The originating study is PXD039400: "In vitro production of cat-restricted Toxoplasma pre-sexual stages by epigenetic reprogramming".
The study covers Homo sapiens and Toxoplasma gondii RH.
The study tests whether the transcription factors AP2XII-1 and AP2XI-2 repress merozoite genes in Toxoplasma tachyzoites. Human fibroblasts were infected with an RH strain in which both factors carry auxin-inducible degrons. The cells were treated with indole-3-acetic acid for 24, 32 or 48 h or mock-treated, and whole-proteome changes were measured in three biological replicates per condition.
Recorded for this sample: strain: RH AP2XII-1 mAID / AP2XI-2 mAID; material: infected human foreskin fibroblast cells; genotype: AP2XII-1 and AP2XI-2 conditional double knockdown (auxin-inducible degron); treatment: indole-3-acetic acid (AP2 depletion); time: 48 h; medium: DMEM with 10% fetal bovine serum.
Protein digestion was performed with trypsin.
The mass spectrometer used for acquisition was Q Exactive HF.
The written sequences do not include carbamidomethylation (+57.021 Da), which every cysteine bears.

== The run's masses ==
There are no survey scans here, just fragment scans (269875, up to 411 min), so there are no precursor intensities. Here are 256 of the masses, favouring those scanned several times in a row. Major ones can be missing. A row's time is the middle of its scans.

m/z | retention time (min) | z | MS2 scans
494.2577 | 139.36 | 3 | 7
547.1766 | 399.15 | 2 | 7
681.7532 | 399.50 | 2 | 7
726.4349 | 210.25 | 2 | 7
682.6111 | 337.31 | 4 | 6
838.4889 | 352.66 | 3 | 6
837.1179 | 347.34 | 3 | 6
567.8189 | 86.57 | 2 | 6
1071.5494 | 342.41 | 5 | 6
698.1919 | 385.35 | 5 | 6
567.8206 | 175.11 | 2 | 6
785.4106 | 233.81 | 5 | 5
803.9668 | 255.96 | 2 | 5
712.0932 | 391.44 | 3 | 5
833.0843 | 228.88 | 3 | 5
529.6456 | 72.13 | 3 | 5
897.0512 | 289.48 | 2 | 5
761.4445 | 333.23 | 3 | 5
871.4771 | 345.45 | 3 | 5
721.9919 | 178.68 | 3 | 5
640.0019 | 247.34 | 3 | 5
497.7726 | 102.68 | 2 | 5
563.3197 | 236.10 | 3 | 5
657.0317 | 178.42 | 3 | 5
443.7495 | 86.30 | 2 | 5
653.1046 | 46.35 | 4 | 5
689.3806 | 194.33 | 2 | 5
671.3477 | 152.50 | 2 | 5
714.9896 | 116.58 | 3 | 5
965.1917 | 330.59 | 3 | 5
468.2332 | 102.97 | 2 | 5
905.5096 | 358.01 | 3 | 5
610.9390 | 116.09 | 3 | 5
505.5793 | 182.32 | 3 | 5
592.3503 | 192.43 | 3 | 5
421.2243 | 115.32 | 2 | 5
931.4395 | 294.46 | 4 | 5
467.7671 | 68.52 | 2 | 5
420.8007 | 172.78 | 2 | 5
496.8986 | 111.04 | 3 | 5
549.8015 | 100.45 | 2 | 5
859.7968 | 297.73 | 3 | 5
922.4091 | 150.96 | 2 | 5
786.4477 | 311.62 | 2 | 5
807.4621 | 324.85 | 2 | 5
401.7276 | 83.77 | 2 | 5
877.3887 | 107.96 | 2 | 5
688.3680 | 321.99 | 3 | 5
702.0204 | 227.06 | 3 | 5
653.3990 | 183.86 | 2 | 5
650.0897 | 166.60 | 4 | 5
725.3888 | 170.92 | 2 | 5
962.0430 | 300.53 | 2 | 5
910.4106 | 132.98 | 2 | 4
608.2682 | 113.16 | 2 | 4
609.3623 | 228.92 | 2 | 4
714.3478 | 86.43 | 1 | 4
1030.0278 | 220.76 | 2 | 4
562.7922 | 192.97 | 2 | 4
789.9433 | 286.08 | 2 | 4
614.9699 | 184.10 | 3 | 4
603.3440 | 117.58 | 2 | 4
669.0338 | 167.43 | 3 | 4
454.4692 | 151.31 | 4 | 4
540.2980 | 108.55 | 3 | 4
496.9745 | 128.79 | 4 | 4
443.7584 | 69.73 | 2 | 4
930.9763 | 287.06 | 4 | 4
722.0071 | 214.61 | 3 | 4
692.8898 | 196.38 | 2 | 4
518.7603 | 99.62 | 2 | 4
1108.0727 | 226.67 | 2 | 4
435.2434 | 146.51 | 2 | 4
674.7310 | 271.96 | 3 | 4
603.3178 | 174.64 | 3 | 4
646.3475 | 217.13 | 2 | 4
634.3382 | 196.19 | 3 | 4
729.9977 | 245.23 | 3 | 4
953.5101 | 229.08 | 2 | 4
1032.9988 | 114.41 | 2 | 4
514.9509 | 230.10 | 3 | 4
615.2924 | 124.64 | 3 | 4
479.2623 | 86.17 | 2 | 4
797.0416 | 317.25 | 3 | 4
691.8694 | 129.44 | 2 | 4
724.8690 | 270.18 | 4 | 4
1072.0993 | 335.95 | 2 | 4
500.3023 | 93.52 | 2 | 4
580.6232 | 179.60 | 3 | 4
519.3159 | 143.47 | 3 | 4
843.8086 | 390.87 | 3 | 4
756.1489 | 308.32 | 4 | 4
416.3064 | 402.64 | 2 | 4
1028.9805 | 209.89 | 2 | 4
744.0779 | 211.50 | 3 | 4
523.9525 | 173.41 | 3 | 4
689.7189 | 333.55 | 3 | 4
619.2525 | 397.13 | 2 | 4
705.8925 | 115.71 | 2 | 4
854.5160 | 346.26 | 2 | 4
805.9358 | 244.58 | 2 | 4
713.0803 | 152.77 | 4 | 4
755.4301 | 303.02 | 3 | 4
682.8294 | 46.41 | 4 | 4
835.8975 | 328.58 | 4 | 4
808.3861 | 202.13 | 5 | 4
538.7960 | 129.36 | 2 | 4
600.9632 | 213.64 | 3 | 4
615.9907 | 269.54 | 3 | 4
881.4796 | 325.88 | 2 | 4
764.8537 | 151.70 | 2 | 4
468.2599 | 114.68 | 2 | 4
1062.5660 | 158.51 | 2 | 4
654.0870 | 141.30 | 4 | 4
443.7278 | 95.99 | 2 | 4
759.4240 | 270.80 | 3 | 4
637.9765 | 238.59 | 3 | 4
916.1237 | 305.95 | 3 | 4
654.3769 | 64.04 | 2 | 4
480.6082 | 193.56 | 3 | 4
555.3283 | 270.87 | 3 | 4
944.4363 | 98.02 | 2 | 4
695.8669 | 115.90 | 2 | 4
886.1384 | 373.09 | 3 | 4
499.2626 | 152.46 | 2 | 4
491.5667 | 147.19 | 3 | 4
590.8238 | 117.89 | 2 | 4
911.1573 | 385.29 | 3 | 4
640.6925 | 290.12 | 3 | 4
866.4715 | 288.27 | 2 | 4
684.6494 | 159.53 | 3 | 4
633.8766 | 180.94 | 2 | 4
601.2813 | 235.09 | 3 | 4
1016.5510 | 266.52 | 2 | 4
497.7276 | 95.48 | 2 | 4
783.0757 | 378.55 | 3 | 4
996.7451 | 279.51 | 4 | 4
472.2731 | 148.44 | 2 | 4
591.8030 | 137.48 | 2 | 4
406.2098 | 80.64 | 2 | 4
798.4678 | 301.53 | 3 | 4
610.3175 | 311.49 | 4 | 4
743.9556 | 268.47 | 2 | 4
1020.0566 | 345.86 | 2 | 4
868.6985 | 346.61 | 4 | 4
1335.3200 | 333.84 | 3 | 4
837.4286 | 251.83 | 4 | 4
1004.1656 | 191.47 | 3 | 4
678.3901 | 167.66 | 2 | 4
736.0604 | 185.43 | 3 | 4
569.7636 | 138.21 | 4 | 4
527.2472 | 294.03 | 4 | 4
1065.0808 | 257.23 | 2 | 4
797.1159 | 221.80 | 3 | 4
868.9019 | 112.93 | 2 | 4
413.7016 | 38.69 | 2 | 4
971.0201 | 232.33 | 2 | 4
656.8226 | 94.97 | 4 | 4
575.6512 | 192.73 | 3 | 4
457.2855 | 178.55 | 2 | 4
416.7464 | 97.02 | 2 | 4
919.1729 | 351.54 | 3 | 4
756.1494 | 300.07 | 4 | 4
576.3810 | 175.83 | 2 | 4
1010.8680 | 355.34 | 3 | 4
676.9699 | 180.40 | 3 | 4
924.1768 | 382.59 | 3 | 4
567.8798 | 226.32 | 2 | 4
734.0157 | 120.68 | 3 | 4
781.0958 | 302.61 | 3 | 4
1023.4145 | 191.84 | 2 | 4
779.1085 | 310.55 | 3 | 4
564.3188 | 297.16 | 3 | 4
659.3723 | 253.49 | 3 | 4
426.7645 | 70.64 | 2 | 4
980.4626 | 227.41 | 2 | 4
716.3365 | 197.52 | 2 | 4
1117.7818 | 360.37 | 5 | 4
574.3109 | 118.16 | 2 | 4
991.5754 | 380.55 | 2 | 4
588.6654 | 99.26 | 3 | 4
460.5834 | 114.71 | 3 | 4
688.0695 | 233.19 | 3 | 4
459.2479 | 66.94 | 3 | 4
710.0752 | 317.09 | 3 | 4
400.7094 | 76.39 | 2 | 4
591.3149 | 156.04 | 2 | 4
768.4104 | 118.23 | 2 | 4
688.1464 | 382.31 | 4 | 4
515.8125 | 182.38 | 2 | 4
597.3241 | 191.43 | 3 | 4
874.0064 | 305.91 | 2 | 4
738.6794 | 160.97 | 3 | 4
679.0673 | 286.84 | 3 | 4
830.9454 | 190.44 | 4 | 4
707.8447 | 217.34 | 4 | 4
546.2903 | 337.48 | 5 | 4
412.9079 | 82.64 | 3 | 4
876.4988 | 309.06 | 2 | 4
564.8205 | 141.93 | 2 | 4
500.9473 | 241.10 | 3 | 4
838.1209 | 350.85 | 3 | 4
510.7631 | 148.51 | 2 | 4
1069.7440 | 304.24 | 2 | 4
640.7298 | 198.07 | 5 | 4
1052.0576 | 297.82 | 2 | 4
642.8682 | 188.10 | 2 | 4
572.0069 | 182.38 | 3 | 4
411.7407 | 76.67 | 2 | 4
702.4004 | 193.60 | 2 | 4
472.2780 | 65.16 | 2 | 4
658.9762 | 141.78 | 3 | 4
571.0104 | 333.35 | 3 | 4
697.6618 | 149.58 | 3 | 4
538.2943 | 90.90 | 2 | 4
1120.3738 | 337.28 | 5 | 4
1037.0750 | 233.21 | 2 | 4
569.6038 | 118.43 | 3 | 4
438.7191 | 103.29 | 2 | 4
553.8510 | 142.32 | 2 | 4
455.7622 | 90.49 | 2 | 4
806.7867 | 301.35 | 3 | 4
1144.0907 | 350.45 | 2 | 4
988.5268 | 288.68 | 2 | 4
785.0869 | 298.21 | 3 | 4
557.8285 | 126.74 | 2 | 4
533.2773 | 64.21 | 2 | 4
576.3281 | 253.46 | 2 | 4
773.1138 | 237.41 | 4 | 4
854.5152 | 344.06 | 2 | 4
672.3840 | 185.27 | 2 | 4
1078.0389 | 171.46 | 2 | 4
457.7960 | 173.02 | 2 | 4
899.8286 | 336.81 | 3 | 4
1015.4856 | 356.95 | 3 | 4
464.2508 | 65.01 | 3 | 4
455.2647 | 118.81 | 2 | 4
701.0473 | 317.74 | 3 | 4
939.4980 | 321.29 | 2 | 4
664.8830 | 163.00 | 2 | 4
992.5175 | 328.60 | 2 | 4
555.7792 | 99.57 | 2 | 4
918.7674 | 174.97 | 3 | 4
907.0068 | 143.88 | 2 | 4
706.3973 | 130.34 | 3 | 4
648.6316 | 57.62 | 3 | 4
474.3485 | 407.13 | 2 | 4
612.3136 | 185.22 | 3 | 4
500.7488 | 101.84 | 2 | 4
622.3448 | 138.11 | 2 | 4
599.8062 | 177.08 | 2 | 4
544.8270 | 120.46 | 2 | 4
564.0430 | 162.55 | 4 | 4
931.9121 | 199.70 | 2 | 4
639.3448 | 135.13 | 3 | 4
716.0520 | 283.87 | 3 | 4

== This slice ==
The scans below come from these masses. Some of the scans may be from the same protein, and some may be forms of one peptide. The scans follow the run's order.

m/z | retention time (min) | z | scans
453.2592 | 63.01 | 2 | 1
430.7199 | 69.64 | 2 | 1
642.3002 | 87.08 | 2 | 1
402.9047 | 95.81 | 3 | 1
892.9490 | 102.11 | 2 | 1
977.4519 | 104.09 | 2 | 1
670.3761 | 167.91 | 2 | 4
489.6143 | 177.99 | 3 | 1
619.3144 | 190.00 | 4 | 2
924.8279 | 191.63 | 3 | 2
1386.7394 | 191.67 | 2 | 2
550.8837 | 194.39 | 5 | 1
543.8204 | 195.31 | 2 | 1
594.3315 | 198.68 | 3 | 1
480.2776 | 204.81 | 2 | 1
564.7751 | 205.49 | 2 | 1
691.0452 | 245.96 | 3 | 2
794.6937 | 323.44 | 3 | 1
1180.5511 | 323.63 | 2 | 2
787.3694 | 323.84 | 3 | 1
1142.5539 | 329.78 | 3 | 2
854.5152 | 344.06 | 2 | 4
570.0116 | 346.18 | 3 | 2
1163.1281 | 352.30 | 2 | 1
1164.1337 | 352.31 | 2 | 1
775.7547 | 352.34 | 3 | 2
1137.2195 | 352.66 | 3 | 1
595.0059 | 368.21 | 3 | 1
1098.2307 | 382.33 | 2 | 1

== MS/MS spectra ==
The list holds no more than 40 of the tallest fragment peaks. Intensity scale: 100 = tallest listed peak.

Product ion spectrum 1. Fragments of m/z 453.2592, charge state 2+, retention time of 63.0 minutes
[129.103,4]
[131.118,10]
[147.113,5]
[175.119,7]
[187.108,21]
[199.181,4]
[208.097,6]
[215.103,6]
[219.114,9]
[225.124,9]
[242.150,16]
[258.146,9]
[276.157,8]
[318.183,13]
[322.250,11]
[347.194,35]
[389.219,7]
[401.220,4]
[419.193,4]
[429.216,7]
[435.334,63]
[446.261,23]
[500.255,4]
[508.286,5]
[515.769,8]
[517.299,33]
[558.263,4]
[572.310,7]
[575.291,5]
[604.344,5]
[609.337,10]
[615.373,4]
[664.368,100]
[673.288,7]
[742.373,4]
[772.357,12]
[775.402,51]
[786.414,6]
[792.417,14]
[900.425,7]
Fragment assignments: [(147.113, "y1 +K"), (276.157, "y2 +E"), (347.194, "y3 +A"), (446.261, "y4 +V"), (517.299, "y5 +A"), (664.368, "y6 +F"), (242.150, "b2 +LQ"), (389.219, "b3 +F"), (129.103, "y1-H2O"), (258.146, "y2-H2O"), (775.402, "y7-NH3"), (225.124, "b2-NH3"), (742.373, "b7-NH3"), (219.114, "FA internal"), (318.183, "FAV internal")]
Candidate: LQFAVAEK - 99%

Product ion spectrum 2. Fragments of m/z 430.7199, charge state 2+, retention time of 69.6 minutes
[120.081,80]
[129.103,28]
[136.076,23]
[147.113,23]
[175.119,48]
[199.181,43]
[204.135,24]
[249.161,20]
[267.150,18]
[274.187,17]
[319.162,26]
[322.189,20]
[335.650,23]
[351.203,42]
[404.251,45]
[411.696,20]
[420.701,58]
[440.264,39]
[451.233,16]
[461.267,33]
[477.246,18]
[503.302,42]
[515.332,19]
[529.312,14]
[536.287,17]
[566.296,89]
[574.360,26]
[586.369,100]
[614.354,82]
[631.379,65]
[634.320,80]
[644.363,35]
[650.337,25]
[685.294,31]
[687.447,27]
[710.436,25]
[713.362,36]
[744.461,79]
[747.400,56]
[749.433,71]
Fragment assignments: [(147.113, "y1 +K"), (204.135, "y2 +G"), (351.203, "y3 +F"), (566.296, "y5 +SQ"), (713.362, "y6 +F"), (129.103, "y1-H2O"), (267.150, "a2"), (120.081, "imm(F)")]
Candidate: FFSQFGK - 98%

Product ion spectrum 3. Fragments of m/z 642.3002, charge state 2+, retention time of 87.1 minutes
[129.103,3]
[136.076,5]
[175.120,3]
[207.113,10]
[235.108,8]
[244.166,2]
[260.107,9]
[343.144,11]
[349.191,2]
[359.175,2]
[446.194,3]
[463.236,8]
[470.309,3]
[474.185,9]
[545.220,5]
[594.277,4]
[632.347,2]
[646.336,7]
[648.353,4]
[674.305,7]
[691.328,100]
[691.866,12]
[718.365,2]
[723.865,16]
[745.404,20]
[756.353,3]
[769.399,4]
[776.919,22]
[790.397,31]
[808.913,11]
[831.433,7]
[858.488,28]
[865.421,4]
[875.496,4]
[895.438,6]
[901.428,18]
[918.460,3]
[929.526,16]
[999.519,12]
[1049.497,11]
Fragment assignments: [(349.191, "y3 +MAK"), (463.236, "y4 +N"), (594.277, "y5 +M"), (691.328, "y6 +P"), (790.397, "y7 +V"), (918.460, "y8 +Q"), (1049.497, "y9 +M"), (235.108, "b2 +AY"), (129.103, "y1-H2O"), (674.305, "y6-NH3"), (901.428, "y8-NH3"), (207.113, "a2"), (260.107, "MQ internal"), (343.144, "PMN internal"), (359.175, "MQV internal"), (474.185, "PMNM internal"), (545.220, "PMNMA internal"), (136.076, "imm(Y)")]
Candidate: AYMQVPMNMAK - 99%

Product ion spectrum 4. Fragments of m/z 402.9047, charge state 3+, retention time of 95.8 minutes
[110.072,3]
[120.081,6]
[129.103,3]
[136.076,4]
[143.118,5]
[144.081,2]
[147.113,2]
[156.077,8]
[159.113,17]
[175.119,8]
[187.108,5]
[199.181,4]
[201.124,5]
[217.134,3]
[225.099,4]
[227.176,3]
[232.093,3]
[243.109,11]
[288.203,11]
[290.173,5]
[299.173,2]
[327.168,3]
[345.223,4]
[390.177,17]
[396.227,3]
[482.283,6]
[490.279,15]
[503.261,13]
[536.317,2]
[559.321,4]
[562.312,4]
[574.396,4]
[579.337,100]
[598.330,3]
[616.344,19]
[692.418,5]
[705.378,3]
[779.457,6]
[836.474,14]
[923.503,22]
Fragment assignments: [(175.119, "y1 +R"), (288.203, "y2 +L"), (345.223, "y3 +G"), (482.283, "y4 +H"), (579.337, "y5 +P"), (290.173, "y5 2+"), (692.418, "y6 +I"), (779.457, "y7 +S"), (836.474, "y8 +G"), (923.503, "y9 +S"), (562.312, "y5-NH3"), (143.118, "a2"), (199.181, "LL-CO internal"), (201.124, "LS internal"), (227.176, "LL internal"), (232.093, "SGS internal"), (110.072, "imm(H)")]
Candidate: GLLSGSIPHGLR - 99%

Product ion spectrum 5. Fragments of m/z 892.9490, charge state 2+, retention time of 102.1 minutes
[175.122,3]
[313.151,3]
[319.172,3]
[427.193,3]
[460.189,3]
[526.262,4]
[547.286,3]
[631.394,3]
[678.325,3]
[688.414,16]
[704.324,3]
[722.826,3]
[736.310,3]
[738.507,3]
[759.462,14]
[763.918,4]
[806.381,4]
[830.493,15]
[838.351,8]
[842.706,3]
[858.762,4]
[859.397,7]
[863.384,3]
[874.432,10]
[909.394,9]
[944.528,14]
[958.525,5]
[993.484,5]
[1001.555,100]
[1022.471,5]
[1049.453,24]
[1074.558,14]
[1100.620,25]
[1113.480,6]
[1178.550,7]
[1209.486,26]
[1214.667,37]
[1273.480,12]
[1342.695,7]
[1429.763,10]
Fragment assignments: [(175.122, "y1 +R"), (631.394, "y5"), (688.414, "y6 +G"), (759.462, "y7 +A"), (830.493, "y8 +A"), (944.528, "y9 +N"), (1001.555, "y10 +G"), (1100.620, "y11 +V"), (1214.667, "y12 +N"), (1429.763, "y14 +SQ"), (763.918, "y15 2+ +P"), (313.151, "PSQ internal"), (427.193, "PSQN internal"), (526.262, "PSQNV internal")]
Candidate: EEPSQNVGNAAGPLVFR - 99%

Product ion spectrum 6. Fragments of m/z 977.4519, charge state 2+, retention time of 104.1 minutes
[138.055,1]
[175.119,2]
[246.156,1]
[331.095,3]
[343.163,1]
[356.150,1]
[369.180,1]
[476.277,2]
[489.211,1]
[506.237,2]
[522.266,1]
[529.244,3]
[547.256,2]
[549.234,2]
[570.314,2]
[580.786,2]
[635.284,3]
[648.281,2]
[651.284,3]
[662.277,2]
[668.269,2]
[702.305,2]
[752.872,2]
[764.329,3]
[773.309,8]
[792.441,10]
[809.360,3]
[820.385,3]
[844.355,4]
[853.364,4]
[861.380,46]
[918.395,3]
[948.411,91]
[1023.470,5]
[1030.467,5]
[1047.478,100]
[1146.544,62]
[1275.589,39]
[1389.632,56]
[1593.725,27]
Fragment assignments: [(175.119, "y1 +R"), (246.156, "y2 +A"), (506.237, "y4 +ME"), (635.284, "y5 +E"), (764.329, "y6 +E"), (861.380, "y7 +P"), (948.411, "y8 +S"), (1047.478, "y9 +V"), (1146.544, "y10 +V"), (1275.589, "y11 +E"), (1389.632, "y12 +N"), (1593.725, "y14 +GF"), (489.211, "y4-NH3"), (844.355, "y7-NH3"), (343.163, "b4-H2O"), (547.256, "b6-H2O"), (662.277, "b7-NH3")]
Candidate: STATGFNEVVSPEEMEAR - 99%

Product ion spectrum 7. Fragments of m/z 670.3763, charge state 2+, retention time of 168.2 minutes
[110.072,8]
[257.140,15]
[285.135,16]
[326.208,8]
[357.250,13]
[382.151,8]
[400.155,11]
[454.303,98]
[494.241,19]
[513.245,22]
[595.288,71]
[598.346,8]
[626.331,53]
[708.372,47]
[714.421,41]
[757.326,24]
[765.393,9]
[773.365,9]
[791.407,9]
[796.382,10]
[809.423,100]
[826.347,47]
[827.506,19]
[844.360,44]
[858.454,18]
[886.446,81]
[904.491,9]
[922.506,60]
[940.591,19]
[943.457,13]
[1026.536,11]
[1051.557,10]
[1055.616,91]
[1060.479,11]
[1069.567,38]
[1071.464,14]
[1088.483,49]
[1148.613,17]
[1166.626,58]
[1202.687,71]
Fragment assignments: [(357.250, "y3 +PLK"), (454.303, "y4 +P"), (714.421, "y6 +PY"), (827.506, "y7 +L"), (940.591, "y8 +I"), (1055.616, "y9 +D"), (1202.687, "y10 +F"), (285.135, "b2 +HF"), (513.245, "b4 +DI"), (626.331, "b5 +L"), (886.446, "b7 +PY"), (382.151, "b3-H2O"), (257.140, "a2"), (858.454, "a7"), (110.072, "imm(H)")]
Candidate: HFDILPYPPLK - 99%
Apparently also in the isolation window: VHYENNSPFLTITSMTR (3+, m/z 670.67): y4 494.241, y5 595.288, y6 708.372, b6 757.326, y7 809.423, b7 844.360, y8 922.506, y9 1069.567, b9 1088.483, y10 1166.626

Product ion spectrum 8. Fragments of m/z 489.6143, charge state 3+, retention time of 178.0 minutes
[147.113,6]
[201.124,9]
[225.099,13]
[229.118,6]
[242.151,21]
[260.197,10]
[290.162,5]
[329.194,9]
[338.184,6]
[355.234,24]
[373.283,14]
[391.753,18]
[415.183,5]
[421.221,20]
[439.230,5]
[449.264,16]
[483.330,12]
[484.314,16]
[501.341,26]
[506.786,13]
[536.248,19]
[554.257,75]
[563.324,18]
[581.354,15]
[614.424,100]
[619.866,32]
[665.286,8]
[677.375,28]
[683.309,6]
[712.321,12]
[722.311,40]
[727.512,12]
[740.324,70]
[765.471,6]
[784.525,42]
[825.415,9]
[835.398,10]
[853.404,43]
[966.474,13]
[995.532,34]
Fragment assignments: [(147.113, "y1 +K"), (260.197, "y2 +I"), (373.283, "y3 +I"), (501.341, "y4 +Q"), (614.424, "y5 +L"), (727.512, "y6 +L"), (784.525, "y7 +G"), (225.099, "b2 +HS"), (338.184, "b3 +L"), (439.230, "b4 +T"), (554.257, "b5 +D"), (683.309, "b6 +E"), (740.324, "b7 +G"), (853.404, "b8 +L"), (966.474, "b9 +L"), (483.330, "y4-H2O"), (484.314, "y4-NH3"), (421.221, "b4-H2O"), (536.248, "b5-H2O"), (665.286, "b6-H2O"), (722.311, "b7-H2O"), (835.398, "b8-H2O"), (825.415, "a8"), (201.124, "SL internal"), (242.151, "LQ internal"), (355.234, "LLQ internal"), (415.183, "DEGL internal")]
Candidate: HSLTDEGLLQIIK - 99%

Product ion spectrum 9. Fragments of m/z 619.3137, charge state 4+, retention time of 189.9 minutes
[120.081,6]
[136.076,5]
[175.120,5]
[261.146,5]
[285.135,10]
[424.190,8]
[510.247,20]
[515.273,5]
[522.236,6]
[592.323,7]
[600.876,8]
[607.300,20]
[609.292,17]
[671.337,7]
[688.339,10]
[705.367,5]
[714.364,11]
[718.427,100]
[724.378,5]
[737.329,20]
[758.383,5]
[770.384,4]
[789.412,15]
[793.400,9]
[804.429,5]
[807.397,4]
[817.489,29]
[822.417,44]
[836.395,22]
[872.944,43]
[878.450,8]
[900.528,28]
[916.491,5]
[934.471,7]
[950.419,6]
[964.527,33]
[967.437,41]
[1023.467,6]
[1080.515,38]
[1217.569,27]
Fragment assignments: [(175.120, "y1 +R"), (522.236, "y4 +TMD"), (737.329, "y6 +NT"), (836.395, "y7 +V"), (967.437, "y8 +M"), (1080.515, "y9 +L"), (1217.569, "y10 +H"), (609.292, "y10 2+"), (714.364, "y12 2+ +PI"), (934.471, "y16 2+"), (285.135, "b2 +FH"), (510.247, "b4 +PQ"), (607.300, "b5 +P"), (120.081, "imm(F)")]
Candidate: FHPQPPLTEPIHLMVNTTMDR - 99%

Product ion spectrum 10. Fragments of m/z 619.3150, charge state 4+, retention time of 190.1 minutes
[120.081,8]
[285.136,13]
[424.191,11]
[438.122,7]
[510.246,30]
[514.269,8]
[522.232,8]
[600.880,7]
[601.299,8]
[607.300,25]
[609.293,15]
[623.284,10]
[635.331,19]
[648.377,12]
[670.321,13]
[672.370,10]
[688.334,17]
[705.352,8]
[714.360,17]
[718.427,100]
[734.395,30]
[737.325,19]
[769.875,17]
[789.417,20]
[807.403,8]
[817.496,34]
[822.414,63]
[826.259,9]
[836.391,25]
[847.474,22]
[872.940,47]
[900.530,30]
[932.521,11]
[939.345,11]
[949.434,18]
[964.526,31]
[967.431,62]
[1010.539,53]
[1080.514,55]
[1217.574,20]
Same precursor as scan 9 and at about the same time. The peaks in common include scan 9's y4, y6, y7, y8, y9, y10, y10 2+ and y12 2+.
Fragment assignments: [(522.232, "y4"), (623.284, "y5 +T"), (737.325, "y6 +N"), (836.391, "y7 +V"), (967.431, "y8 +M"), (1080.514, "y9 +L"), (1217.574, "y10 +H"), (609.293, "y10 2+"), (714.360, "y12 2+ +PI"), (285.136, "b2 +FH"), (510.246, "b4 +PQ"), (607.300, "b5 +P"), (949.434, "y8-H2O"), (705.352, "y12-H2O 2+"), (769.875, "y13-H2O 2+"), (120.081, "imm(F)")]
Candidate: FHPQPPLTEPIHLMVNTTMDR - 99%

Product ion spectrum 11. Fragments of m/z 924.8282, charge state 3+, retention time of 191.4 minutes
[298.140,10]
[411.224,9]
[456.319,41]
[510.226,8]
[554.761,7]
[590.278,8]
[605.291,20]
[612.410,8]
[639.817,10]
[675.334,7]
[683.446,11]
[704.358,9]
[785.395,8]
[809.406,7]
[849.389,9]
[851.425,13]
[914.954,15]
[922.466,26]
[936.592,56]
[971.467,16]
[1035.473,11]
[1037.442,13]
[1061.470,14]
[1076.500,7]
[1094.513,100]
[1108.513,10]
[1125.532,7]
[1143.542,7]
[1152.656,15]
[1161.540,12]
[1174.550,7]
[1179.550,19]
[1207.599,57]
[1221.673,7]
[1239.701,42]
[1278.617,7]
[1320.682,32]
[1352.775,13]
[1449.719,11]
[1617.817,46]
Fragment assignments: [(456.319, "y4"), (612.410, "y6 +GV"), (683.446, "y7 +A"), (936.592, "y10 +PGV"), (1152.656, "y12 +DT"), (1239.701, "y13 +S"), (1352.775, "y14 +I"), (1108.513, "b13"), (1179.550, "b14 +A"), (1278.617, "b15 +V"), (1161.540, "b14-H2O")]
Candidate: ASALSSSSTSSAAAVAAISDTPGVAGVPVIK - 90%
Apparently also in the isolation window: QTPAELLGDAFVSGEGQK (2+, m/z 923.97): y6 605.291, y7 704.358, y8 851.425, y9 922.466, y11 1094.513, y12 1207.599, y13 1320.682, y14 1449.719, y16 1617.817

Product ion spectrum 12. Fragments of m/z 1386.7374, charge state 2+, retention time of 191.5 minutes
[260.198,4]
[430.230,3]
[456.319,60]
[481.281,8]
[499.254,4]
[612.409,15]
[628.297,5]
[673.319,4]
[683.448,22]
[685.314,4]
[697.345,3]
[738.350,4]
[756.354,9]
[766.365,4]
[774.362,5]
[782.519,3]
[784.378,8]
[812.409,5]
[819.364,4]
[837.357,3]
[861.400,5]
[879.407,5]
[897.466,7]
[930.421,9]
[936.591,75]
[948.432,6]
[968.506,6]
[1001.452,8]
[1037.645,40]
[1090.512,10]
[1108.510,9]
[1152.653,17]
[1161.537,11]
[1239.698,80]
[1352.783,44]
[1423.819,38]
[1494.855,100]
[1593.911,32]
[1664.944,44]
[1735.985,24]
The same neutral mass as scan 11, at another charge and at about the same time. Shared peaks include that scan's b13, y4, y6, y7, y10, y12, y13 and y14.
Fragment assignments: [(260.198, "y2 +IK"), (456.319, "y4 +PV"), (612.409, "y6 +GV"), (683.448, "y7 +A"), (782.519, "y8 +V"), (936.591, "y10 +PG"), (1037.645, "y11 +T"), (1152.653, "y12 +D"), (1239.698, "y13 +S"), (1352.783, "y14 +I"), (1423.819, "y15 +A"), (1494.855, "y16 +A"), (1593.911, "y17 +V"), (1735.985, "y19 +AA"), (430.230, "b5"), (879.407, "b10"), (1108.510, "b13 +SAA"), (499.254, "b6-H2O"), (673.319, "b8-H2O"), (774.362, "b9-H2O"), (861.400, "b10-H2O"), (948.432, "b11-H2O"), (1090.512, "b13-H2O"), (1161.537, "b14-H2O"), (481.281, "PGVAGV internal")]
Candidate: ASALSSSSTSSAAAVAAISDTPGVAGVPVIK - 99%

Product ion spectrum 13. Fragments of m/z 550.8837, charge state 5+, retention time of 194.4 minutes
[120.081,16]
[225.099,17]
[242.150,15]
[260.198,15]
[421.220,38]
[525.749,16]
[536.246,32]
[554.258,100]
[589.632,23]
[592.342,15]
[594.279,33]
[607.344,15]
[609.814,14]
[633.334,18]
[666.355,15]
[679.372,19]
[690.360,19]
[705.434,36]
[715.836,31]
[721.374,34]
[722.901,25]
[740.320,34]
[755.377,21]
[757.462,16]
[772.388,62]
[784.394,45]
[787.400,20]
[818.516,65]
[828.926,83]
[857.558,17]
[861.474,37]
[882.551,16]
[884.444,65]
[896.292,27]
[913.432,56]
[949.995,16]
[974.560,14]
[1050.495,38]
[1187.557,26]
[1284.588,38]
Against scan 8, the neutral mass is about 1283.56 Da heavier. Recurring here: scan 8's b2, b5, b7 and y2.
Fragment assignments: [(260.198, "y2 +LK"), (784.394, "y6"), (913.432, "y7 +E"), (1050.495, "y8 +H"), (525.749, "y8 2+"), (1187.557, "y9 +H"), (594.279, "y9 2+"), (715.836, "y11 2+ +KD"), (772.388, "y12 2+ +I"), (828.926, "y13 2+ +I"), (633.334, "y15 3+ +LQ"), (225.099, "b2 +HS"), (554.258, "b5 +LTD"), (740.320, "b7 +EG"), (1284.588, "y10-H2O"), (884.444, "y14-NH3 2+"), (421.220, "b4-H2O"), (536.246, "b5-H2O"), (242.150, "LQ internal")]
Candidate: HSLTDEGLLQIIKDHHETMYELK - 99%

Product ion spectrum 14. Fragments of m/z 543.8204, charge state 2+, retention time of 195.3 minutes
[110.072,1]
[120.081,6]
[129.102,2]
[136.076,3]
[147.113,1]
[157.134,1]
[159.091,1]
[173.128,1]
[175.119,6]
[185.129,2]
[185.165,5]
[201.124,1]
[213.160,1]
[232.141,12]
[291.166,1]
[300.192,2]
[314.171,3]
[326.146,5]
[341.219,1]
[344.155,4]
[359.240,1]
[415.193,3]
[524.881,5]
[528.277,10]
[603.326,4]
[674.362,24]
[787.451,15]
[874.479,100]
Fragment assignments: [(175.119, "y1 +R"), (603.326, "y4 +WLE"), (674.362, "y5 +A"), (787.451, "y6 +L"), (874.479, "y7 +S"), (213.160, "b2 +LV"), (300.192, "b3 +S"), (185.165, "a2"), (157.134, "LA-CO internal"), (173.128, "SL-CO internal"), (185.129, "LA internal"), (201.124, "SL internal"), (159.091, "imm(W)")]
Candidate: LVSLAWLER - 99%

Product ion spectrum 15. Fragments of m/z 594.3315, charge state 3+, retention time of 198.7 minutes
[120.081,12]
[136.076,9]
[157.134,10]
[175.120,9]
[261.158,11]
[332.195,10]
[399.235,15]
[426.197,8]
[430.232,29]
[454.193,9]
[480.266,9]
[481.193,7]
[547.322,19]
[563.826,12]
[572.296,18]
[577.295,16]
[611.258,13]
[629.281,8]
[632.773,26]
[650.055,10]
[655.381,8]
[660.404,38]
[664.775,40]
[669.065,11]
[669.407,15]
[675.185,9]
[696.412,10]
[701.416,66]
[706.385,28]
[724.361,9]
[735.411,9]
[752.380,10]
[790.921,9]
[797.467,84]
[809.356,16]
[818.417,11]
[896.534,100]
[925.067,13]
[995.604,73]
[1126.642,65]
Fragment assignments: [(175.120, "y1 +R"), (547.322, "y5"), (660.404, "y6 +L"), (797.467, "y7 +H"), (399.235, "y7 2+"), (896.534, "y8 +V"), (995.604, "y9 +V"), (1126.642, "y10 +M"), (563.826, "y10 2+"), (157.134, "a2")]
Candidate: ALQDNLMVVHLTSLAR - 90%

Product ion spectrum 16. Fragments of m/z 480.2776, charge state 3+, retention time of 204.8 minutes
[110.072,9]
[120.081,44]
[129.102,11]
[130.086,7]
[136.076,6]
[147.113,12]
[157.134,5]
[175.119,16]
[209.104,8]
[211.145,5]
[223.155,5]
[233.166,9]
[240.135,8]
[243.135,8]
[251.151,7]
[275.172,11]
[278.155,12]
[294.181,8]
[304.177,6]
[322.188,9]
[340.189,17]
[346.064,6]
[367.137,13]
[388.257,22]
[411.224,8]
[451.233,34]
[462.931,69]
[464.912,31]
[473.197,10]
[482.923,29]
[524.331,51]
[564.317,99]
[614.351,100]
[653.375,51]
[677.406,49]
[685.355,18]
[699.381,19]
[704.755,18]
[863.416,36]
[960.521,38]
Fragment assignments: [(147.113, "y1 +K"), (275.172, "y3 +AG"), (388.257, "y4 +I"), (614.351, "y6 +PE"), (209.104, "b2 +HA"), (322.188, "b3 +L"), (451.233, "b4 +E"), (564.317, "b5 +L"), (677.406, "b6 +L"), (129.102, "y1-H2O"), (130.086, "y1-NH3"), (304.177, "b3-H2O"), (243.135, "LE internal"), (340.189, "PEI internal"), (411.224, "PEIA internal"), (110.072, "imm(H)"), (120.081, "imm(F)")]
Candidate: HALELLFPEIAGK with an M+1 precursor - 99%

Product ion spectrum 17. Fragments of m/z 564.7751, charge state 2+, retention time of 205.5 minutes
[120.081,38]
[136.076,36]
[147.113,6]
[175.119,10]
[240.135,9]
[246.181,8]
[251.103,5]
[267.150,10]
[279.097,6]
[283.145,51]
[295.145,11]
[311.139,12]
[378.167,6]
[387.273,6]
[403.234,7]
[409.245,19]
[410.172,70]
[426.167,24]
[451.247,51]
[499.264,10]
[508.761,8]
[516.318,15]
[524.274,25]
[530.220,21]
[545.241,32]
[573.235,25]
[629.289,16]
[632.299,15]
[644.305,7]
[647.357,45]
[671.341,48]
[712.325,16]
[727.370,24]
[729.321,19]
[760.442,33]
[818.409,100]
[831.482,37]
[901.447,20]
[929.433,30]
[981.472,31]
Fragment assignments: [(147.113, "y1 +K"), (246.181, "y2 +V"), (409.245, "y3 +Y"), (524.274, "y4 +D"), (671.341, "y5 +F"), (818.409, "y6 +F"), (981.472, "y7 +Y"), (311.139, "b2 +FY"), (283.145, "a2"), (378.167, "DYV internal"), (410.172, "FFD internal"), (426.167, "FDY internal"), (573.235, "YFFD internal"), (120.081, "imm(F)"), (136.076, "imm(Y)")]
Candidate: FYFFDYVK - 99%
Apparently also in the isolation window: DREEVTQALMEIVR (3+, m/z 563.63): y1 175.119, y3 387.273, y4 516.318, b4 530.220, b5 629.289, y5 647.357, y6 760.442, y7 831.482, b8 929.433

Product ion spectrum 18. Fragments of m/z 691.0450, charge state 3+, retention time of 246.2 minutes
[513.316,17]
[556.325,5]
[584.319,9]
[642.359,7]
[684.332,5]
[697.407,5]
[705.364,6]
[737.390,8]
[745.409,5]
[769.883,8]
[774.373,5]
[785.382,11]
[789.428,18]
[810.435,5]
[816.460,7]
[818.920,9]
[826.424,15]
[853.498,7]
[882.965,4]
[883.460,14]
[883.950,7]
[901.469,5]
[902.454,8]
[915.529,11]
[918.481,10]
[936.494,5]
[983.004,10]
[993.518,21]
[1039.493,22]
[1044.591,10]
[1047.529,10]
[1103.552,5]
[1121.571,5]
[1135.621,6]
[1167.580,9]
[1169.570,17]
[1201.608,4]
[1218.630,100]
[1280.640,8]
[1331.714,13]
Fragment assignments: [(513.316, "y4"), (642.359, "y5 +E"), (789.428, "y6 +F"), (936.494, "y7 +F"), (993.518, "y8 +G"), (1121.571, "y9 +Q"), (1218.630, "y10 +P"), (1331.714, "y11 +L"), (901.469, "y15 2+"), (853.498, "b8"), (1135.621, "b11 +PQG"), (918.481, "y7-H2O"), (1201.608, "y10-NH3"), (883.460, "b16-H2O 2+"), (883.950, "b16-NH3 2+")]
Candidate: GVIYLGHLPQGFFEPQLR - 99%

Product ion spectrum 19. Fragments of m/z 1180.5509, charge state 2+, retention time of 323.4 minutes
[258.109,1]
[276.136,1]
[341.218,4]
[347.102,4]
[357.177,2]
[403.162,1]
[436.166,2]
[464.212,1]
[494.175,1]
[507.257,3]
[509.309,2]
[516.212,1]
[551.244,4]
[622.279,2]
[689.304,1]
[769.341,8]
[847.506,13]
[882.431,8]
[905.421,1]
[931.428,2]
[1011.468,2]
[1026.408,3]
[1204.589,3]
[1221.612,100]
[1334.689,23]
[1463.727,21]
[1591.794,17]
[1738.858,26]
Fragment assignments: [(464.212, "y4"), (551.244, "y5 +S"), (622.279, "y6 +A"), (769.341, "y7 +F"), (882.431, "y8 +L"), (1011.468, "y9 +E"), (1221.612, "y11 +PL"), (1334.689, "y12 +L"), (1463.727, "y13 +E"), (1591.794, "y14 +Q"), (1738.858, "y15 +F"), (347.102, "b3 +DAC"), (494.175, "b4 +F"), (1026.408, "b8"), (1204.589, "y11-NH3"), (258.109, "QE internal"), (276.136, "FQ internal"), (436.166, "CFQ internal")]
Candidate: DACFQFQELPLELFASSSDR - 99%

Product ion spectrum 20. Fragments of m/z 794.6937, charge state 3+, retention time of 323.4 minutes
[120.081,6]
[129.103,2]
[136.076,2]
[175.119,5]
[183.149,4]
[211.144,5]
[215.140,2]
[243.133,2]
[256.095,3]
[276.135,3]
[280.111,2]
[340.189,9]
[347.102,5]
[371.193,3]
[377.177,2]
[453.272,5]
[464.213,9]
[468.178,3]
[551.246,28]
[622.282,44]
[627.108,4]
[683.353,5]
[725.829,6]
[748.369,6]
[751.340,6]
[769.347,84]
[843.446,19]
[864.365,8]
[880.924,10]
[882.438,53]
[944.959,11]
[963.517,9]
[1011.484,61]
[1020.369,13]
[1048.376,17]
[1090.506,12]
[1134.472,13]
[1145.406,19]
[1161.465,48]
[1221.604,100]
Relative to scan 19, the neutral mass is about 21.97 Da heavier. The peaks in common include that scan's b3, y4, y5, y6, y7, y8, y9 and y11. Moved by the same mass: scan 19's b8 to 1048.376.
Fragment assignments: [(175.119, "y1 +R"), (377.177, "y3 +SD"), (464.213, "y4 +S"), (551.246, "y5 +S"), (622.282, "y6 +A"), (769.347, "y7 +F"), (882.438, "y8 +L"), (1011.484, "y9 +E"), (1221.604, "y11 +PL"), (880.924, "y15 2+"), (944.959, "y16 2+ +Q"), (347.102, "b3 +DAC"), (1048.376, "b8"), (1161.465, "b9 +L"), (751.340, "y7-H2O"), (183.149, "LP-CO internal"), (211.144, "LP internal"), (215.140, "LE-CO internal"), (243.133, "LE internal"), (276.135, "FQ internal"), (340.189, "PLE internal"), (453.272, "LPLE internal"), (120.081, "imm(F)")]
Candidate: DACFQFQELPLELFASSSDR with a sodium ion in place of a proton (+21.982 Da) (unlocalised) - 90%

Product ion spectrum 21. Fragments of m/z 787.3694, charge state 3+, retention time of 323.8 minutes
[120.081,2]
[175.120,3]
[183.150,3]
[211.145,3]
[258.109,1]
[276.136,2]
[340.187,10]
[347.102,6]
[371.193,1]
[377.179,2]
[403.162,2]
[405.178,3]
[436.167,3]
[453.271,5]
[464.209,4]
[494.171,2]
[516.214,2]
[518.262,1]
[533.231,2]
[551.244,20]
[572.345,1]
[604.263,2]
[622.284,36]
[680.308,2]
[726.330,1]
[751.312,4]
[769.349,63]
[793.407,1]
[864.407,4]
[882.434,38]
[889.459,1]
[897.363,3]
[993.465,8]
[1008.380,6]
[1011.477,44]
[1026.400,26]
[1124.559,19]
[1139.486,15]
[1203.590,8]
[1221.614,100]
The same neutral mass as scan 19, in a different charge state and at about the same time. Shared peaks include that scan's b8, y4, y5, y6, y7, y8, y9 and y11.
Fragment assignments: [(175.120, "y1 +R"), (377.179, "y3 +SD"), (464.209, "y4 +S"), (551.244, "y5 +S"), (622.284, "y6 +A"), (769.349, "y7 +F"), (882.434, "y8 +L"), (1011.477, "y9 +E"), (1124.559, "y10 +L"), (1221.614, "y11 +P"), (347.102, "b3 +DAC"), (494.171, "b4 +F"), (897.363, "b7 +QFQ"), (1026.400, "b8 +E"), (1139.486, "b9 +L"), (533.231, "y5-H2O"), (993.465, "y9-H2O"), (183.150, "LP-CO internal"), (211.145, "LP internal"), (258.109, "QE internal"), (276.136, "FQ internal"), (340.187, "ELP internal"), (371.193, "QEL internal"), (405.178, "FQE internal"), (436.167, "CFQ internal"), (453.271, "ELPL internal"), (518.262, "FQEL internal"), (120.081, "imm(F)")]
Candidate: DACFQFQELPLELFASSSDR - 99%

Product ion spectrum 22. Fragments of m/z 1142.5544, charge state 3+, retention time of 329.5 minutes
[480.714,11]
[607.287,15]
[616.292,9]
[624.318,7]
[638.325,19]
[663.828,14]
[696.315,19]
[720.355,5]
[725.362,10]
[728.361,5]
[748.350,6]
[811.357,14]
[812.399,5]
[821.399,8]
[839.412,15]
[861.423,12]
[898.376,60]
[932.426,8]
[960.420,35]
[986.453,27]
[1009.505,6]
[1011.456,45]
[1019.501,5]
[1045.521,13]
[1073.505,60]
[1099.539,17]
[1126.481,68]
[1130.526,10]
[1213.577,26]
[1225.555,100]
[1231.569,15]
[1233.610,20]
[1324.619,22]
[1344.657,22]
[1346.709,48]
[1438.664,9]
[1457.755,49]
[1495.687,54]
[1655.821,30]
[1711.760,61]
Fragment assignments: [(696.315, "y5"), (898.376, "y7 +SD"), (1011.456, "y8 +I"), (1126.481, "y9 +D"), (1225.555, "y10 +V"), (1324.619, "y11 +V"), (1438.664, "y12 +N"), (1495.687, "y13 +G"), (748.350, "y13 2+"), (1711.760, "y15 +SE"), (1233.610, "y23 2+"), (960.420, "b8"), (480.714, "b8 2+"), (1073.505, "b9 +I"), (1130.526, "b10 +G"), (1231.569, "b11 +T"), (616.292, "b11 2+"), (1344.657, "b12 +L"), (1457.755, "b13 +L"), (1009.505, "b9-CH4SO"), (607.287, "b11-H2O 2+"), (663.828, "b12-H2O 2+"), (932.426, "a8")]
Candidate: REEGQM(ox)NVIGTLLGTVSEGNVVDISDCFVDR - 99%

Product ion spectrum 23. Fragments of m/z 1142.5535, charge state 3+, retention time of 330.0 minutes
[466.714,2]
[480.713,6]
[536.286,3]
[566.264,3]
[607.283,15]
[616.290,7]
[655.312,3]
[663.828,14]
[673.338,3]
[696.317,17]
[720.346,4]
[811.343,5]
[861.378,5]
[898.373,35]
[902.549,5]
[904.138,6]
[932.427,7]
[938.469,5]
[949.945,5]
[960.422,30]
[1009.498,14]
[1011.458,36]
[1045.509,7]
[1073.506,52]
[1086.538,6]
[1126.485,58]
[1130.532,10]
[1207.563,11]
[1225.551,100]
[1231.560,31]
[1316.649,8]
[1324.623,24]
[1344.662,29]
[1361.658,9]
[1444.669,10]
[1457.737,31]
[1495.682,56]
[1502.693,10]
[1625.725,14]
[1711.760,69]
Same precursor as scan 22. Shared peaks include scan 22's y5, y7, y8, y9, y10, y11, y13 and y15.
Fragment assignments: [(536.286, "y4"), (696.317, "y5 +C"), (811.343, "y6 +D"), (898.373, "y7 +S"), (1011.458, "y8 +I"), (1126.485, "y9 +D"), (1225.551, "y10 +V"), (1324.623, "y11 +V"), (1495.682, "y13 +GN"), (1711.760, "y15 +SE"), (960.422, "b8"), (480.713, "b8 2+"), (1073.506, "b9 +I"), (1130.532, "b10 +G"), (1231.560, "b11 +T"), (616.290, "b11 2+"), (1344.662, "b12 +L"), (1457.737, "b13 +L"), (607.283, "b11-H2O 2+"), (663.828, "b12-H2O 2+"), (932.427, "a8"), (1045.509, "a9")]
Candidate: REEGQM(ox)NVIGTLLGTVSEGNVVDISDCFVDR - 99%

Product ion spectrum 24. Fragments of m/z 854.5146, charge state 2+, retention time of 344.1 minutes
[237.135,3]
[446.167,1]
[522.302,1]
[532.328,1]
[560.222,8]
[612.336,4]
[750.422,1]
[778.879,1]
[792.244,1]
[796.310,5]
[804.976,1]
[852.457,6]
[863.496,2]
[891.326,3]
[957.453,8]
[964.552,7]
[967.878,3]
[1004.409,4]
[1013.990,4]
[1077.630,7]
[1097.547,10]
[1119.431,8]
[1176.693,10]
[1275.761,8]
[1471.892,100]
Fragment assignments: [(522.302, "y4"), (750.422, "y6 +LD"), (863.496, "y7 +I"), (964.552, "y8 +T"), (1077.630, "y9 +L"), (1176.693, "y10 +V"), (1275.761, "y11 +V"), (1471.892, "y13 +PV"), (804.976, "y14 2+ +H"), (237.135, "b2 +VH"), (532.328, "b5 +PVV")]
Candidate: VHPVVVLTILDAYLR - 99%

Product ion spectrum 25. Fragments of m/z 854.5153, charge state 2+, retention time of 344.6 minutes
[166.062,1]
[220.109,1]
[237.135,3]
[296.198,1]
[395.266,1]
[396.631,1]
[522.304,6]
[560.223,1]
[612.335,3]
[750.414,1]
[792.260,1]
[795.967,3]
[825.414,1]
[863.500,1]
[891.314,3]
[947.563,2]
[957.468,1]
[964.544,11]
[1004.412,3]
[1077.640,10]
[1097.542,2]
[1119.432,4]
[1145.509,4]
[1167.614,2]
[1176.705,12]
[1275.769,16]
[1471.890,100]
The same precursor as scan 24 and at about the same time. The peaks in common include that scan's y4, y6, y7, y8, y9, y10, y11 and y13.
Fragment assignments: [(522.304, "y4"), (750.414, "y6 +LD"), (863.500, "y7 +I"), (964.544, "y8 +T"), (1077.640, "y9 +L"), (1176.705, "y10 +V"), (1275.769, "y11 +V"), (1471.890, "y13 +PV"), (237.135, "b2 +VH"), (795.967, "y14-H2O 2+"), (296.198, "PVV internal"), (395.266, "PVVV internal")]
Candidate: VHPVVVLTILDAYLR - 99%

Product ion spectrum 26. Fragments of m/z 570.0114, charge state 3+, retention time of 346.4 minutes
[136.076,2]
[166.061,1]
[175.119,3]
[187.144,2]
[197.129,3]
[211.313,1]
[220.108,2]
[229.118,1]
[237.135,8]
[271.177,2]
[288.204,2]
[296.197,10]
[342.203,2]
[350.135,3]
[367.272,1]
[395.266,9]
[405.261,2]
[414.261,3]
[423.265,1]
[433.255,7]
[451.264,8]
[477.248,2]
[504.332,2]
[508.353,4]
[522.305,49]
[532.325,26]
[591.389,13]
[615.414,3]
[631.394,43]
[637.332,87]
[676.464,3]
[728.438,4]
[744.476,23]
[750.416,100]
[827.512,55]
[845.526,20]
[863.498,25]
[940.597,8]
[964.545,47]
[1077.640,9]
The same neutral mass as scan 24, at another charge, but 2 min later. Shared peaks include scan 24's b2, b5, y4, y6, y7, y8 and y9.
Fragment assignments: [(175.119, "y1 +R"), (288.204, "y2 +L"), (451.264, "y3 +Y"), (522.305, "y4 +A"), (637.332, "y5 +D"), (750.416, "y6 +L"), (863.498, "y7 +I"), (964.545, "y8 +T"), (1077.640, "y9 +L"), (237.135, "b2 +VH"), (433.255, "b4 +PV"), (532.325, "b5 +V"), (631.394, "b6 +V"), (744.476, "b7 +L"), (845.526, "b8 +T"), (423.265, "b8 2+"), (271.177, "y2-NH3"), (827.512, "b8-H2O"), (414.261, "b8-H2O 2+"), (940.597, "b9-H2O"), (405.261, "a4"), (504.332, "a5"), (197.129, "PV internal"), (229.118, "LD internal"), (296.197, "PVV internal"), (342.203, "ILD internal"), (350.135, "DAY internal"), (395.266, "PVVV internal"), (508.353, "PVVVL internal"), (136.076, "imm(Y)")]
Candidate: VHPVVVLTILDAYLR - 99%

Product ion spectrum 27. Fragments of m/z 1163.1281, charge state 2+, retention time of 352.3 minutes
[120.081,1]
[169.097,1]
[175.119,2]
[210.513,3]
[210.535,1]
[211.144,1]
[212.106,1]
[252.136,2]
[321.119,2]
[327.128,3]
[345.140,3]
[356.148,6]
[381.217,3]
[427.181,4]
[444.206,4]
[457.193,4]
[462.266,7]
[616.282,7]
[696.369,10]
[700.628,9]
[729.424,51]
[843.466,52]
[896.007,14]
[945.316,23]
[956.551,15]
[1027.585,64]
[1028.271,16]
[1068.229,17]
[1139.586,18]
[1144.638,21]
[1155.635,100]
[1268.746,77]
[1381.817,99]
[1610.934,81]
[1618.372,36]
Fragment assignments: [(175.119, "y1 +R"), (462.266, "y4 +SLS"), (729.424, "y7 +PVA"), (843.466, "y8 +N"), (956.551, "y9 +L"), (1027.585, "y10 +A"), (1155.635, "y11 +Q"), (1268.746, "y12 +L"), (1381.817, "y13 +L"), (1610.934, "y15 +TQ"), (345.140, "b3 +QSE"), (444.206, "b4 +V"), (327.128, "b3-H2O"), (427.181, "b4-NH3")]
Candidate: QSEVEAATQLLQALNPVASLSR - 99%

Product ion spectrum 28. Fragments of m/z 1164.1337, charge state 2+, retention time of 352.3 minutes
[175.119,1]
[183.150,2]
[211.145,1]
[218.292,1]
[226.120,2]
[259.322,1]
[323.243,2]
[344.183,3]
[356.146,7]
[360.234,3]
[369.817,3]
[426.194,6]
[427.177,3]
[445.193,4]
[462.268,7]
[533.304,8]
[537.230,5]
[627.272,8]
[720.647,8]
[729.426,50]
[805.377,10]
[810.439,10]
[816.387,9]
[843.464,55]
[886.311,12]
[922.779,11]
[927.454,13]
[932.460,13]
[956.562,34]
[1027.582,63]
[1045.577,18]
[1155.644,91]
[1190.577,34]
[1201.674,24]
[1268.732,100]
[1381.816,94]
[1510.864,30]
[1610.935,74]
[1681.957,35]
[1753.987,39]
Fragment assignments: [(175.119, "y1 +R"), (462.268, "y4 +SLS"), (533.304, "y5 +A"), (729.426, "y7 +PV"), (843.464, "y8 +N"), (956.562, "y9 +L"), (1027.582, "y10 +A"), (1155.644, "y11 +Q"), (1268.732, "y12 +L"), (1381.816, "y13 +L"), (1610.935, "y15 +TQ"), (1681.957, "y16 +A"), (816.387, "b8"), (426.194, "b4-H2O"), (427.177, "b4-NH3"), (627.272, "b6-NH3"), (445.193, "SEVE internal")]
Candidate: QSEVEAATQLLQALNPVASLSR with an M+2 precursor - 98%

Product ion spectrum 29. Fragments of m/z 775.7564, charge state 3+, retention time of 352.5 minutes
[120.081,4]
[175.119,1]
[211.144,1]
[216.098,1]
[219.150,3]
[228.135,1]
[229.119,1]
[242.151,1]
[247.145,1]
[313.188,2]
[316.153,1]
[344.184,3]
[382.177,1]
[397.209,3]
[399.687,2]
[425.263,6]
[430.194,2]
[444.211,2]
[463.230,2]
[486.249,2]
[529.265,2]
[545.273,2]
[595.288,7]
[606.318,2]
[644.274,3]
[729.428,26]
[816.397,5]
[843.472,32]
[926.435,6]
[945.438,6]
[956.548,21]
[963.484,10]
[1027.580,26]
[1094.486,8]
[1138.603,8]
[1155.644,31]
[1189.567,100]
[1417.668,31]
Same neutral mass as scan 27, in a different charge state and at about the same time. Recurring here: scan 27's b4, y1, y7, y8, y9, y10 and y11.
Fragment assignments: [(175.119, "y1 +R"), (729.428, "y7"), (843.472, "y8 +N"), (956.548, "y9 +L"), (1027.580, "y10 +A"), (1155.644, "y11 +Q"), (216.098, "b2 +QS"), (444.211, "b4 +EV"), (926.435, "b9-H2O"), (228.135, "LN internal"), (229.119, "EV internal"), (242.151, "QL internal"), (313.188, "LQA internal"), (316.153, "SEV internal")]
Candidate: QSEVEAATQLLQALNPVASLSR - 90%

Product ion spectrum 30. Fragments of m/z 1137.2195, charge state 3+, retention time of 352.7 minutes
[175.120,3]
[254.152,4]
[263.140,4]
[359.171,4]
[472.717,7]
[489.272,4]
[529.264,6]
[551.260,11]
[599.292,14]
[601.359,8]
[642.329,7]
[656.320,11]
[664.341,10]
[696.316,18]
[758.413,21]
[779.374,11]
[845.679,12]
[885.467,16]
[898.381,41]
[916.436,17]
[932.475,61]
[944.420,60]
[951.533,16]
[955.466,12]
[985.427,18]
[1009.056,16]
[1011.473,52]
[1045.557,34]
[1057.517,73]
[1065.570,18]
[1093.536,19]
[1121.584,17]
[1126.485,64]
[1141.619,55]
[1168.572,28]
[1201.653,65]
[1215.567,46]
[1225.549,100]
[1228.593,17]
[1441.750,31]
Relative to scan 23, the neutral mass is about 16.00 Da lighter. Recurring here: that scan's y5, y7, y8, y9 and y10. Moved by the same mass, divided by the ion's charge: that scan's b8 to 944.420, b8 2+ to 472.717, b9 to 1057.517, b11 to 1215.567, b13 to 1441.750.
Fragment assignments: [(175.120, "y1 +R"), (696.316, "y5"), (898.381, "y7 +SD"), (1011.473, "y8 +I"), (1126.485, "y9 +D"), (1225.549, "y10 +V"), (944.420, "b8"), (472.717, "b8 2+"), (1057.517, "b9 +I"), (529.264, "b9 2+"), (1215.567, "b11 +GT"), (1441.750, "b13 +LL"), (1168.572, "y22-NH3 2+"), (599.292, "b11-H2O 2+"), (656.320, "b12-NH3 2+"), (916.436, "a8")]
Candidate: REEGQMNVIGTLLGTVSEGNVVDISDCFVDR - 90%

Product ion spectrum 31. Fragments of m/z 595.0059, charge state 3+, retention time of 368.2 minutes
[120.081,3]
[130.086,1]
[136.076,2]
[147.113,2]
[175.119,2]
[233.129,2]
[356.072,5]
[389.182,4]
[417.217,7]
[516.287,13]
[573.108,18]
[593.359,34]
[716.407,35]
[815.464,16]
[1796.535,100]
Fragment assignments: [(175.119, "y1 +R"), (417.217, "y3 +NQ"), (516.287, "y4 +V"), (716.407, "y6 +SL"), (815.464, "y7 +V")]
Candidate: EQLLLEELVSLVNQR - 90%

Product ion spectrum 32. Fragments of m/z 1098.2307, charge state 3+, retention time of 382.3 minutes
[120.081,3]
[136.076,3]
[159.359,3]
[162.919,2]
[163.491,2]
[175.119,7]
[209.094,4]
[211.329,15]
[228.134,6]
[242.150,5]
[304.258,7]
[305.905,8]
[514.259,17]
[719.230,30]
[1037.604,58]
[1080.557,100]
Fragment assignments: [(175.119, "y1 +R"), (228.134, "b2 +NL"), (1080.557, "b19 2+"), (242.150, "LQ internal"), (120.081, "imm(F)")]
Candidate: NLHSTTTAGHLFFFLCALQFGREKAAAQR - 60%

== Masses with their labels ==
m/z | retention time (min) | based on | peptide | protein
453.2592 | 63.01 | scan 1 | LQFAVAEK | Eukaryotic translation initiation factor 3 subunit 5, putative (B9PN38)
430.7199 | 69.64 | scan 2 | FFSQFGK | RNA binding protein, putative (B9PZS7)
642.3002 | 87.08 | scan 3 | AYMQVPMNMAK | Eukaryotic translation initiation factor 3 subunit 5, putative (B9PN38)
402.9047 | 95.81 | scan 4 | GLLSGSIPHGLR | CobW/P47K family protein (A0A7J6K4V3)
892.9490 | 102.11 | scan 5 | EEPSQNVGNAAGPLVFR | CobW/P47K family protein (A0A7J6K4V3)
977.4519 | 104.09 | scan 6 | STATGFNEVVSPEEMEAR | RNA binding protein, putative (B9PZS7)
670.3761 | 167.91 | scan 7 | HFDILPYPPLK | Eukaryotic translation initiation factor 3 subunit 5, putative (B9PN38)
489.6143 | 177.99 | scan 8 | HSLTDEGLLQIIK | Eukaryotic translation initiation factor 3 subunit 5, putative (B9PN38)
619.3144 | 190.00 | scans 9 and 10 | FHPQPPLTEPIHLMVNTTMDR | Eukaryotic translation initiation factor 3 subunit 5, putative (B9PN38)
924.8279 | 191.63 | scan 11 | ASALSSSSTSSAAAVAAISDTPGVAGVPVIK | Eukaryotic translation initiation factor 3 subunit 5, putative (B9PN38)
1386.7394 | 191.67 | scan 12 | ASALSSSSTSSAAAVAAISDTPGVAGVPVIK | Eukaryotic translation initiation factor 3 subunit 5, putative (B9PN38)
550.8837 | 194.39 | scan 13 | HSLTDEGLLQIIKDHHETMYELK | Eukaryotic translation initiation factor 3 subunit 5, putative (B9PN38)
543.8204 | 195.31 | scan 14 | LVSLAWLER | CobW/P47K family protein (A0A7J6K4V3)
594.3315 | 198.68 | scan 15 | ALQDNLMVVHLTSLAR | Eukaryotic translation initiation factor 3 subunit 5, putative (B9PN38)
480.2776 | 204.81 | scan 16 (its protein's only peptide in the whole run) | HALELLFPEIAGK with an M+1 precursor | Phosphatidylserine synthase (A0A125YQZ2) (rests on one peptide)
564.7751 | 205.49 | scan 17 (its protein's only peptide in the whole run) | FYFFDYVK | Phosphatidylserine synthase (A0A125YQZ2) (rests on one peptide)
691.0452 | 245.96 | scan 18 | GVIYLGHLPQGFFEPQLR | RNA binding protein, putative (B9PZS7)
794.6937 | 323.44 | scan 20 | DACFQFQELPLELFASSSDR and a sodium ion in place of a proton (+21.982 Da), position not fixed by the fragments | Eukaryotic translation initiation factor 3 subunit 5, putative (B9PN38)
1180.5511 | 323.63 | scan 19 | DACFQFQELPLELFASSSDR | Eukaryotic translation initiation factor 3 subunit 5, putative (B9PN38)
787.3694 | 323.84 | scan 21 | DACFQFQELPLELFASSSDR | Eukaryotic translation initiation factor 3 subunit 5, putative (B9PN38)
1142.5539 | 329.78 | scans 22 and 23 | REEGQM(ox)NVIGTLLGTVSEGNVVDISDCFVDR | Eukaryotic translation initiation factor 3 subunit 5, putative (B9PN38)
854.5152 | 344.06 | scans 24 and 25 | VHPVVVLTILDAYLR | Eukaryotic translation initiation factor 3 subunit 5, putative (B9PN38)
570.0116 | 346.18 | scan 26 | VHPVVVLTILDAYLR | Eukaryotic translation initiation factor 3 subunit 5, putative (B9PN38)
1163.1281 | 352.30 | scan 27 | QSEVEAATQLLQALNPVASLSR | CobW/P47K family protein (A0A7J6K4V3)
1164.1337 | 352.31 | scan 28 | QSEVEAATQLLQALNPVASLSR with an M+2 precursor | CobW/P47K family protein (A0A7J6K4V3)
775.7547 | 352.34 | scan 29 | QSEVEAATQLLQALNPVASLSR | CobW/P47K family protein (A0A7J6K4V3)
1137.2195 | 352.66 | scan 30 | REEGQMNVIGTLLGTVSEGNVVDISDCFVDR | Eukaryotic translation initiation factor 3 subunit 5, putative (B9PN38)
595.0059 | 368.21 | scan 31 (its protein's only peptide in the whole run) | EQLLLEELVSLVNQR | EHBP1L1 (rests on one peptide)
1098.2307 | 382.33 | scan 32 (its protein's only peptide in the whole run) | NLHSTTTAGHLFFFLCALQFGREKAAAQR (uncertain) | Uncharacterized protein (A0A0F7US54), if the peptide is right (rests on one peptide)

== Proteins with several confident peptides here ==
- Scans 1, 3, 7, 8, 9, 10, 11, 12, 13, 15, 19, 20, 21, 22, 23, 24, 25, 26 and 30: 11 peptides of Eukaryotic translation initiation factor 3 subunit 5, putative (BN1205_068970, B9PN38, Toxoplasma gondii). These scans cover residues 21-31, 34-102, 144-164, 171-201, 226-256 and 317-340 of its 346 residues.
- Scans 2, 6 and 18: 3 peptides of RNA binding protein, putative (BN1205_030410, B9PZS7, Toxoplasma gondii). These scans cover residues 135-152, 154-160 and 334-351 of its 371 residues.
- Scans 4, 5, 14, 27, 28 and 29: 4 peptides of CobW/P47K family protein (TGRH88_078060, A0A7J6K4V3, Toxoplasma gondii). These scans cover residues 105-116, 338-359, 482-490 and 499-515 of its 670 residues.
- Scans 16 and 17: 2 peptides of Phosphatidylserine synthase (TGVEG_273540, A0A125YQZ2, Toxoplasma gondii). These scans cover residues 258-270 and 602-609 of its 614 residues.